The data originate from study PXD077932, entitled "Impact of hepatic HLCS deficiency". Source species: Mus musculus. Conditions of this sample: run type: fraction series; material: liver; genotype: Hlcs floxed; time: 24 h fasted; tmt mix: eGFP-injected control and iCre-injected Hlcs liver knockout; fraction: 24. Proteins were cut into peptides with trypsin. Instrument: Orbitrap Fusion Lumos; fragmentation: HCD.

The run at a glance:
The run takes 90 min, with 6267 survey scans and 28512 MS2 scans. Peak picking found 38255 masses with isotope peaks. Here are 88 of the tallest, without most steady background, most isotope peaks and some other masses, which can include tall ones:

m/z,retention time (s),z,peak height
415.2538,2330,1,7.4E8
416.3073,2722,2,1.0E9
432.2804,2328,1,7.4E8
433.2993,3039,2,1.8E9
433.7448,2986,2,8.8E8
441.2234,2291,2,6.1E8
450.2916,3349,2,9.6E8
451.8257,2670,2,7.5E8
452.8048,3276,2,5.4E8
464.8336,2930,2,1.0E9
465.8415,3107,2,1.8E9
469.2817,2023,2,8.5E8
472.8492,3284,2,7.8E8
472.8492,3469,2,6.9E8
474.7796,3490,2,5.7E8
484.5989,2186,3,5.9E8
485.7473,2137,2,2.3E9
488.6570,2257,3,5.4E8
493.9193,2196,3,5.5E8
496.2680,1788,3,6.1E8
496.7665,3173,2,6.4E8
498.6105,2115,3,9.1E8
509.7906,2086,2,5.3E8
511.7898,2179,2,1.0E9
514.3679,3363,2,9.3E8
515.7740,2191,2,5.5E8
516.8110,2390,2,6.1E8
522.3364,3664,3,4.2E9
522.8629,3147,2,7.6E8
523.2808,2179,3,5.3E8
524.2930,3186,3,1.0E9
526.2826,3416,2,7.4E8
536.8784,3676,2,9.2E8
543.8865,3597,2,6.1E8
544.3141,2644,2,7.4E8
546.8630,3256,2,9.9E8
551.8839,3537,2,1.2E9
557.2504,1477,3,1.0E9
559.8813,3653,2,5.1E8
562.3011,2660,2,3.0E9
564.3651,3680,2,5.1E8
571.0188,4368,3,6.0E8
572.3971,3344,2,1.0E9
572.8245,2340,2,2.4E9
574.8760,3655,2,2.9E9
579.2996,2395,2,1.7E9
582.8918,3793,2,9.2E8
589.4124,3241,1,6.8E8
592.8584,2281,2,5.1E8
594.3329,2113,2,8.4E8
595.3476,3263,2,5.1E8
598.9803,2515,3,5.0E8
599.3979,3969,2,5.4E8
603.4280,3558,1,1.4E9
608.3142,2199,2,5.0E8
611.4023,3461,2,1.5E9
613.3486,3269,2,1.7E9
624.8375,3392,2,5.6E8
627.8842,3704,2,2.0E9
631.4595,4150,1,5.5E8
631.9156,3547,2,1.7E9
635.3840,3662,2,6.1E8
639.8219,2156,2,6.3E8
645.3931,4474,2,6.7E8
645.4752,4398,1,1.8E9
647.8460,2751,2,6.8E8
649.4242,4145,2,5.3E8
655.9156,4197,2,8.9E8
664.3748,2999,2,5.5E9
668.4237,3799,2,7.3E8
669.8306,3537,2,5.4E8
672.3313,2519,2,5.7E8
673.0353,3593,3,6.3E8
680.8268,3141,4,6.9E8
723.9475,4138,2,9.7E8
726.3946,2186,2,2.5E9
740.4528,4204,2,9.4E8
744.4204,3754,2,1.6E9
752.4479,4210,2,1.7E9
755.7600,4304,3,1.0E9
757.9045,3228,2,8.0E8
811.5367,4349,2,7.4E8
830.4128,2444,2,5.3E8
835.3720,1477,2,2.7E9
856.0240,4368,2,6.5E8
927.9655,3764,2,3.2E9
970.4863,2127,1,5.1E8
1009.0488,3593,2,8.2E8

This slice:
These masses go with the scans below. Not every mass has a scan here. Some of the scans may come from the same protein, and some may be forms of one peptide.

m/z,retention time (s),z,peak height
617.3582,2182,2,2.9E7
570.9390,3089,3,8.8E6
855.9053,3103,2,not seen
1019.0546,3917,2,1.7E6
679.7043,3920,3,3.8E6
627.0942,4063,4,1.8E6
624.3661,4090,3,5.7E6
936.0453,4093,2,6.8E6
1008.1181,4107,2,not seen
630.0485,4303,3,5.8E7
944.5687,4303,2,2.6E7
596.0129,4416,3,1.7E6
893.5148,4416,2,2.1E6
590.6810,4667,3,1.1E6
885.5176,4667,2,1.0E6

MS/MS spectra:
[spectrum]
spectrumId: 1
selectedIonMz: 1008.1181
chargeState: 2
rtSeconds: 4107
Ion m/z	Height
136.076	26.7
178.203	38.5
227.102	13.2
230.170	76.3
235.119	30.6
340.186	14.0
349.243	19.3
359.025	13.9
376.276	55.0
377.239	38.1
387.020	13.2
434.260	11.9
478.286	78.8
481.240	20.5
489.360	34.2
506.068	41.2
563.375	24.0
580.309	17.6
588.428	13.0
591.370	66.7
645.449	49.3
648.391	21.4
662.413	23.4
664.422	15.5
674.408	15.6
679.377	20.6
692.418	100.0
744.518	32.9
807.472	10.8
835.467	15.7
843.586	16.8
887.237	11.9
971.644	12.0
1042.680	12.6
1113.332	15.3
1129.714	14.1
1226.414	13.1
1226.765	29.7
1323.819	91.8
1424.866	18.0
Fragment ions:
230.170  whole tag
349.243  a1+
376.276  y1+
377.239  b1+
478.286  b2+
481.240  internal PPSAQ
489.360  y2+
563.375  a3+
580.309  internal PPSAQV
588.428  y3+
591.370  b3+
645.449  y4+
662.413  y11++
664.422  a4+
674.408  b4-H2O+
692.418  b4+
744.518  y5+
843.586  y6+
971.644  y7+
1042.680  y8+
1129.714  y9+
1226.765  y10+
1323.819  y11+
1424.866  y12+
Hits:
1) (tmt)-FTITPPSAQVVGVLK(tmt) | 99%
Protein: F-actin-capping protein subunit alpha-1 (Capza1, P47753)

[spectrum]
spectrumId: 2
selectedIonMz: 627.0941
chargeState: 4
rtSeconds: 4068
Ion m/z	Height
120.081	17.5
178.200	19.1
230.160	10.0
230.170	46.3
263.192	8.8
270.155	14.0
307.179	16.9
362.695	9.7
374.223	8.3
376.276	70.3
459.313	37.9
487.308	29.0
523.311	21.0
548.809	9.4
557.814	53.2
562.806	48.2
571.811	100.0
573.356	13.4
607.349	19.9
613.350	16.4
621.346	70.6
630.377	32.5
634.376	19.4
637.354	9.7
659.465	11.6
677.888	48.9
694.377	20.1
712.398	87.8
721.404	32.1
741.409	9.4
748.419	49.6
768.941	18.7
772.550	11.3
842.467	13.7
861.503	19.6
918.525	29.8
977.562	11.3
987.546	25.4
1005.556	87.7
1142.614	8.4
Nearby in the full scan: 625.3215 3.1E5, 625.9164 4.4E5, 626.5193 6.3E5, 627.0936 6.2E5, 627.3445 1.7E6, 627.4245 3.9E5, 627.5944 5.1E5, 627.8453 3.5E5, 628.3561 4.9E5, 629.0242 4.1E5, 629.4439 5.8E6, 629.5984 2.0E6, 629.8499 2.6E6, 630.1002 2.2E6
Fragment ions:
120.081  imm F
230.170  whole tag
374.223  b2+
376.276  y1+
459.313  a3+
487.308  b3+
523.311  y2+
562.806  b9-H2O++
571.811  b9++
573.356  y3-CH4SO+
621.346  b10++
630.377  y4-CH4SO+
634.376  b4+
637.354  y3+
677.888  b11++
694.377  y4+
712.398  b12-H2O++
721.404  b12++
748.419  b5+
768.941  b13-H2O++
842.467  b14++
861.503  b6+
918.525  b7+
977.562  a8+
987.546  b8-H2O+
1005.556  b8+
1142.614  b9+
Hits:
1) (tmt)-GSIFNLGSHVLSLEQGNM(ox)K(tmt) | 99%
Protein: Pregnancy zone protein (Pzp, Q61838)

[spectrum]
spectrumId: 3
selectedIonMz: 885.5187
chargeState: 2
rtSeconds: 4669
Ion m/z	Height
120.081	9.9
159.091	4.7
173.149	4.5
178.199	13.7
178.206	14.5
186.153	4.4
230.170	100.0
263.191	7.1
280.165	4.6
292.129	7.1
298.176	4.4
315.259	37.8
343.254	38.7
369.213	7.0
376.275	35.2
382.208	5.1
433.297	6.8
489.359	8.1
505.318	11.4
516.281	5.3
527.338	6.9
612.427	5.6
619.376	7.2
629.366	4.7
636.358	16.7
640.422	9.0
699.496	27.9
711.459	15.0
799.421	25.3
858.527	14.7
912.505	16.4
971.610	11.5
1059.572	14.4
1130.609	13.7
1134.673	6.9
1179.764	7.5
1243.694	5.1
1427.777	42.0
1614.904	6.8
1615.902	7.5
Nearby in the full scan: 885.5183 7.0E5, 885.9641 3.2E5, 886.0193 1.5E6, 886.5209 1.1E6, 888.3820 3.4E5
Fragment ions:
120.081  imm F
230.170  whole tag
280.165  internal PSL-H2O
298.176  internal PSL
315.259  a1+
343.254  b1+
369.213  internal PSLA
376.275  y1+
505.318  y2+
516.281  internal PSLAF
527.338  b3+
612.427  a4+
629.366  internal PSLAFL
636.358  y3+
640.422  b4+
711.459  b5+
799.421  y4+
858.527  b6+
912.505  y5+
971.610  b7+
1059.572  y6+
1130.609  y7+
1134.673  b8+
1243.694  y8+
1427.777  y10+
Hits:
1) (tmt)-LPSLAFLYMEK(tmt) | 99%
Protein: Prolargin (Prelp, Q9JK53)

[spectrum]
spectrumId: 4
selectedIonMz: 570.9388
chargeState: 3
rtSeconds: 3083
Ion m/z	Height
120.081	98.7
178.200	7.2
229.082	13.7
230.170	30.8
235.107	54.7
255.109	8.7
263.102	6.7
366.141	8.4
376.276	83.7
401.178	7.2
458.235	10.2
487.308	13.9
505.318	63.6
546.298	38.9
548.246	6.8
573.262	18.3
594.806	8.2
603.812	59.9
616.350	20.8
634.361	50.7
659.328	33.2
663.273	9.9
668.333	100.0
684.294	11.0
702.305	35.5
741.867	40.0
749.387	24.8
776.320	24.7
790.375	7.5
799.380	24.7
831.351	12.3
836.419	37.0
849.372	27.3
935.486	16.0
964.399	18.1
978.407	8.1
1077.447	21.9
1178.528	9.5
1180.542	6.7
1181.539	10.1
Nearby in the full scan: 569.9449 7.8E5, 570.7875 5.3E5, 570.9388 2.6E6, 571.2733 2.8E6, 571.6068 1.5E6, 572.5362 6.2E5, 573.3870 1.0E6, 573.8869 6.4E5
Fragment ions:
120.081  imm F
229.082  b2+
230.170  whole tag
235.107  internal DF-CO
263.102  internal DF
376.276  y1+
401.178  internal EDR
458.235  internal DRVS
487.308  y2-H2O+
505.318  y2+
546.298  y7++
548.246  internal FEDR
594.806  y8-H2O++
603.812  y8++
616.350  y3-H2O+
634.361  y3+
659.328  y9-H2O++
668.333  y9++
741.867  y10++
749.387  y4+
776.320  b6+
790.375  y11-H2O++
799.380  y11++
836.419  y5+
935.486  y6+
1077.447  b9+
Hits:
1) (ac)-ADFEDRVSDEEK(tmt) | 99%
Protein: F-actin-capping protein subunit alpha-1 (Capza1, P47753)

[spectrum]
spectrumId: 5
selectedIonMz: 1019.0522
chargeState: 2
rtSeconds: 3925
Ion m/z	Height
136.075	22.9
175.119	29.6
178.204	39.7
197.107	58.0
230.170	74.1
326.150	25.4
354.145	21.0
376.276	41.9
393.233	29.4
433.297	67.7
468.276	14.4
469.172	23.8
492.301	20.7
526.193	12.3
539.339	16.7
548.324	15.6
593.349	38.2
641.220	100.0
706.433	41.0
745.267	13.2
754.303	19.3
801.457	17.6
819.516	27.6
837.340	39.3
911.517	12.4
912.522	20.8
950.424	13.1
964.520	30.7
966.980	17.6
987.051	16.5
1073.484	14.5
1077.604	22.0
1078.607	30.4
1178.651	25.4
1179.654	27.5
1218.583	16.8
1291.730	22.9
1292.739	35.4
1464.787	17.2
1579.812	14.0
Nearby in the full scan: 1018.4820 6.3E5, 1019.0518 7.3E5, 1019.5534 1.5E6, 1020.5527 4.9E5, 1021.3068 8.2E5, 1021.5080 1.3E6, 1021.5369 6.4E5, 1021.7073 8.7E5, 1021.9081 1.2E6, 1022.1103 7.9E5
Fragment ions:
230.170  whole tag
376.276  y1+
468.276  b2+
987.051  prec-CH4SO++
Hits:
1) (tmt)-THITNAFNWLSM(ox)K(tmt) | 60%
2) (tmt)-YVTLIYTNYENGK(tmt) picked at isotope +1 | 20%
Protein: Pregnancy zone protein (Pzp, Q61838), if the peptide is right

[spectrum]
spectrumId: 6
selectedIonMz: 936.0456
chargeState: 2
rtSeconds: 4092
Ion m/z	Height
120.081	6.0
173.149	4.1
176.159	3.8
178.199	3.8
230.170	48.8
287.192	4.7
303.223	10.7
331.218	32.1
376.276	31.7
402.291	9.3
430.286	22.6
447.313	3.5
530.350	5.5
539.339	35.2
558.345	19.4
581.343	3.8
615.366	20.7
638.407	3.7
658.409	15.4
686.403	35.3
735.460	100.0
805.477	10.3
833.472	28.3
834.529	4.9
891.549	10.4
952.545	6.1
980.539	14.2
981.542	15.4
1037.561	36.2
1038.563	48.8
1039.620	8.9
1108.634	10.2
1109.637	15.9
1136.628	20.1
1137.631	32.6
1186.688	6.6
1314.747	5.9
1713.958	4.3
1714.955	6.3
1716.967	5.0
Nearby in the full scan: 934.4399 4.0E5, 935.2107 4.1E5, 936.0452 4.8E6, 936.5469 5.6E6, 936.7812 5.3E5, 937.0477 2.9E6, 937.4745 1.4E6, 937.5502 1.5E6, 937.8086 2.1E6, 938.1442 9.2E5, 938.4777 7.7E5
Fragment ions:
120.081  imm F
230.170  whole tag
303.223  a1+
331.218  b1+
376.276  y1+
402.291  a2+
430.286  b2+
530.350  a3+
539.339  y2+
558.345  b3+
615.366  b4+
638.407  y3+
658.409  a5+
686.403  b5+
735.460  y4+
805.477  a6+
833.472  b6+
834.529  y5+
891.549  y6+
952.545  a7+
980.539  b7+
981.542  b7+ M+1
1037.561  b8+
1108.634  a9+
1136.628  b9+
1314.747  b11-H2O+
Hits:
1) (tmt)-TVQGAFFGVPVYK(tmt) | 99%
Protein: Pregnancy zone protein (Pzp, Q61838)

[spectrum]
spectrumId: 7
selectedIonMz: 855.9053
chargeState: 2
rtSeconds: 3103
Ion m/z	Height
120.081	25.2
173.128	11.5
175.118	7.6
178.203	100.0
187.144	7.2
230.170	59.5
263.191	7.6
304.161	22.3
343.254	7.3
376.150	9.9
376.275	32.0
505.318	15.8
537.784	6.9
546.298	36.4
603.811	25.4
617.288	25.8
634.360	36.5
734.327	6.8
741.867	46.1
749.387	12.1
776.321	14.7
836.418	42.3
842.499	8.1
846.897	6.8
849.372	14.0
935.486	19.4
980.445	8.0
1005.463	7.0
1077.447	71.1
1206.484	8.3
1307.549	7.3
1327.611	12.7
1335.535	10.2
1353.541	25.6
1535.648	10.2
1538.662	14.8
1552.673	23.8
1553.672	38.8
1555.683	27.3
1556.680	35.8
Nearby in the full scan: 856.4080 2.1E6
Same neutral mass as scan 4, in a different charge state and at about the same time. The peaks in common include that scan's y2+, y3+, y4+, y5+, y6+, y7++, y8++ and y10++.
Fragment ions:
120.081  imm F
230.170  whole tag
376.150  b3+
376.275  y1+
505.318  y2+
537.784  y7-NH3++
546.298  y7++
603.811  y8++
634.360  y3+
741.867  y10++
749.387  y4+
776.321  b6+
836.418  y5+
846.897  prec-H2O++
935.486  y6+
1077.447  b9+
1206.484  b10+
1335.535  b11+
Hits:
1) (ac)-ADFEDRVSDEEK(tmt) | 99%
Protein: F-actin-capping protein subunit alpha-1 (Capza1, P47753)

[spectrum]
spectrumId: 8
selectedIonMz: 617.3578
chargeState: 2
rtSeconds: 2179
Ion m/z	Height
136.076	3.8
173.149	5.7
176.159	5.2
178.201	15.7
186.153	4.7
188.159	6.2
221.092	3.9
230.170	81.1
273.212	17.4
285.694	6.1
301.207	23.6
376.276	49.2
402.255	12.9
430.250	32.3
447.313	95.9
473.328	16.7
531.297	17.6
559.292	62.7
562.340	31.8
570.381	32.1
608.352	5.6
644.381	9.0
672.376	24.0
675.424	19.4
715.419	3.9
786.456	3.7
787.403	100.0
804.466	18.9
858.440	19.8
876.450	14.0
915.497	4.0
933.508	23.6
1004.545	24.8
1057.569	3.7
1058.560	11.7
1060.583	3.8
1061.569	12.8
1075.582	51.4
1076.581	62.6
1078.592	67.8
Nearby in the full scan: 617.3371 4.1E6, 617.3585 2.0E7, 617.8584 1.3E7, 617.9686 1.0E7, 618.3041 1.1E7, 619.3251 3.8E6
Fragment ions:
230.170  whole tag
273.212  a1+
301.207  b1+
376.276  y1+
402.255  a2+
430.250  b2+
447.313  y2+
531.297  a3+
559.292  b3+
562.340  y3+
608.352  prec-H2O++
644.381  a4+
672.376  b4+
675.424  y4+
786.456  y5-H2O+
787.403  b5+
804.466  y5+
858.440  b6+
915.497  y6-H2O+
933.508  y6+
Hits:
1) (tmt)-AEEIDAK(tmt) | 99%
Protein: V-type proton ATPase subunit E 1 (Atp6v1e1, P50518) (or a close relative)

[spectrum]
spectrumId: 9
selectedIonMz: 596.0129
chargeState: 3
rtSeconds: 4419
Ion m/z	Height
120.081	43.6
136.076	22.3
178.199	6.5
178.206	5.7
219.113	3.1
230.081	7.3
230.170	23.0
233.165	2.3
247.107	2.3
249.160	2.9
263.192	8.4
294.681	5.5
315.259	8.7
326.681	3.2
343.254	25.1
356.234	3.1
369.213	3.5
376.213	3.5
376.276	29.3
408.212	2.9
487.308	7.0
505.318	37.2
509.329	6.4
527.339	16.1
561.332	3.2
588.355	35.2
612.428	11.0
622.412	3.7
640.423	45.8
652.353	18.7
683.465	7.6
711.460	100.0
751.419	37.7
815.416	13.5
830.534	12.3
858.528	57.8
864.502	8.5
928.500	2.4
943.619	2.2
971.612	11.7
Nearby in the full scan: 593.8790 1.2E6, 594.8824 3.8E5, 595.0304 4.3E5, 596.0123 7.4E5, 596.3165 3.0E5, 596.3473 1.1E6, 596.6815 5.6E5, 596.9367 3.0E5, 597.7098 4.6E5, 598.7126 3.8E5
Against scan 3, this peptide measures about 15.99 Da heavier. The peaks in common include that scan's b1+, b3+, b4+, b5+, b6+, b7+, y1+ and y2+. Moved by the same mass: scan 3's y3+ to 652.353, y4+ to 815.416, y5+ to 928.500.
Fragment ions:
120.081  imm F
136.076  imm Y
219.113  internal AF
230.170  whole tag
294.681  y3-CH4SO++
315.259  a1+
326.681  y3++
343.254  b1+
369.213  internal PSLA
376.213  y4-CH4SO++
376.276  y1+
408.212  y4++
487.308  y2-H2O+
505.318  y2+
509.329  b3-H2O+
527.339  b3+
588.355  y3-CH4SO+
612.428  a4+
622.412  b4-H2O+
640.423  b4+
652.353  y3+
683.465  a5+
711.460  b5+
751.419  y4-CH4SO+
815.416  y4+
830.534  a6+
858.528  b6+
864.502  y5-CH4SO+
928.500  y5+
943.619  a7+
971.612  b7+
Hits:
1) (tmt)-LPSLAFLYM(ox)EK(tmt) | 99%
Protein: Prolargin (Prelp, Q9JK53)

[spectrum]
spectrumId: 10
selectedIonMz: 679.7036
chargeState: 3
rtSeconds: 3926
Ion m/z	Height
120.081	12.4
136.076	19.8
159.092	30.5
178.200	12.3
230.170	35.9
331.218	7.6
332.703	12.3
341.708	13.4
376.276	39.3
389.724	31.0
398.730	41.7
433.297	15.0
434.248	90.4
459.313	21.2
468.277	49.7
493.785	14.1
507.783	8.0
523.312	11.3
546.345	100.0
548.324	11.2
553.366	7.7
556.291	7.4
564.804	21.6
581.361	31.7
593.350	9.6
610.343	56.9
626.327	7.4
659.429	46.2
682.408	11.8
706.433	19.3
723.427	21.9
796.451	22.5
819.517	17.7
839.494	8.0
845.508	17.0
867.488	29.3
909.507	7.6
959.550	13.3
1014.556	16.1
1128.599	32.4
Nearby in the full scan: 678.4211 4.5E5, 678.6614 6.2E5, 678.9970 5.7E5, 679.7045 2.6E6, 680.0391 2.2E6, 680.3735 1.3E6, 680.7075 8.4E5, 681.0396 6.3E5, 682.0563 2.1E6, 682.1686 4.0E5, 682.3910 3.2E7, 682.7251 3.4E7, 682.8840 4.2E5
Fragment ions:
120.081  imm F
159.092  imm W
230.170  whole tag
331.218  b1+
332.703  b4-H2O++
341.708  b4++
376.276  y1+
389.724  b5-H2O++
398.730  b5++
434.248  b6++
459.313  y2-CH4SO+
468.277  b2+
507.783  b7++
523.312  y2+
546.345  y3-CH4SO+
553.366  a3+
556.291  b8-NH3++
564.804  b8++
581.361  b3+
610.343  y3+
659.429  y4-CH4SO+
682.408  b4+
723.427  y4+
796.451  b5+
839.494  a6+
845.508  y5-CH4SO+
867.488  b6+
909.507  y5+
959.550  y6-CH4SO+
1014.556  b7+
1128.599  b8+
Hits:
1) (tmt)-THITNAFNWLSM(ox)K(tmt) | 99%
Protein: Pregnancy zone protein (Pzp, Q61838)

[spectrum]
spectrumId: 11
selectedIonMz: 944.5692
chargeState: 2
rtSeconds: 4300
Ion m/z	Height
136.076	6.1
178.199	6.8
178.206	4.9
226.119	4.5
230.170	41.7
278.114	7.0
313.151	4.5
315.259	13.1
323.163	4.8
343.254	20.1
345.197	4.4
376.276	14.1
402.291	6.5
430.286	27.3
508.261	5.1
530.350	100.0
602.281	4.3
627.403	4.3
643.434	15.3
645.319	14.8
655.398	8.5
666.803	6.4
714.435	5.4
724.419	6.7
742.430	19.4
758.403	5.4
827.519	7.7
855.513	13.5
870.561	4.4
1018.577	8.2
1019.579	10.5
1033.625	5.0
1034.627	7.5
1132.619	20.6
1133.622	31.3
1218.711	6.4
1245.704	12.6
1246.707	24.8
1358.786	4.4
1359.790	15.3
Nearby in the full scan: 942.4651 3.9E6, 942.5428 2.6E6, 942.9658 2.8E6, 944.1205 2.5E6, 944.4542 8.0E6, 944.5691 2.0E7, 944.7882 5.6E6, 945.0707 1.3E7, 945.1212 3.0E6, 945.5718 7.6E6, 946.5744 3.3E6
Fragment ions:
136.076  imm Y
226.119  internal PQ
230.170  whole tag
278.114  internal YN
313.151  internal SPQ
315.259  a1+
343.254  b1+
376.276  y1+
402.291  a2+
430.286  b2+
530.350  y3+
627.403  a4+
643.434  y4+
655.398  b4+
714.435  a5+
724.419  b5-H2O+
742.430  b5+
827.519  a6+
855.513  b6+
870.561  y6+
1018.577  b7+
1033.625  y7+
1132.619  b8+
1245.704  b9+
1358.786  b10+
Hits:
1) (tmt)-LSPQSIYNLLPGK(tmt) | 99%
Protein: Pregnancy zone protein (Pzp, Q61838)

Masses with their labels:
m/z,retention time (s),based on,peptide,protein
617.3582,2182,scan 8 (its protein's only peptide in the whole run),(tmt)-AEEIDAK(tmt),Atp6v1e1 (or a close relative) (rests on one peptide)
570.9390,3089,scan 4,(ac)-ADFEDRVSDEEK(tmt),Capza1
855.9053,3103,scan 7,(ac)-ADFEDRVSDEEK(tmt),Capza1
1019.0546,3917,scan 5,(tmt)-THITNAFNWLSM(ox)K(tmt) (uncertain),"Pzp, if the peptide is right"
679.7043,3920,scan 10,(tmt)-THITNAFNWLSM(ox)K(tmt),Pzp
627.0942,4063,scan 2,(tmt)-GSIFNLGSHVLSLEQGNM(ox)K(tmt),Pzp
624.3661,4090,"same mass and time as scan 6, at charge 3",(tmt)-TVQGAFFGVPVYK(tmt),Pzp
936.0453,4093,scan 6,(tmt)-TVQGAFFGVPVYK(tmt),Pzp
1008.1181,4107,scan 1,(tmt)-FTITPPSAQVVGVLK(tmt),Capza1
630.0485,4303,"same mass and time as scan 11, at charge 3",(tmt)-LSPQSIYNLLPGK(tmt),Pzp
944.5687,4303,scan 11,(tmt)-LSPQSIYNLLPGK(tmt),Pzp
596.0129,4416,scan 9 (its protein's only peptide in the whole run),(tmt)-LPSLAFLYM(ox)EK(tmt),Prelp (rests on one peptide)
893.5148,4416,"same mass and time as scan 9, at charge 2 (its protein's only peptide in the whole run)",(tmt)-LPSLAFLYM(ox)EK(tmt),Prelp (rests on one peptide)
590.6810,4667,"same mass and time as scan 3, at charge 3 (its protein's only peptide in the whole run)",(tmt)-LPSLAFLYMEK(tmt),Prelp (rests on one peptide)
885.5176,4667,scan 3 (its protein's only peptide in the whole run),(tmt)-LPSLAFLYMEK(tmt),Prelp (rests on one peptide)

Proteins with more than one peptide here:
- Scans 1, 4 and 7: 2 peptides of F-actin-capping protein subunit alpha-1 (Capza1, P47753). These scans cover residues 2-13 and 179-193 of its 286 residues.
- Scans 2, 6, 10 and 11: 4 peptides of Pregnancy zone protein (Pzp, Q61838). These scans cover residues 502-520, 612-637 and 1074-1086 of its 1495 residues. Scan 5 may belong here too.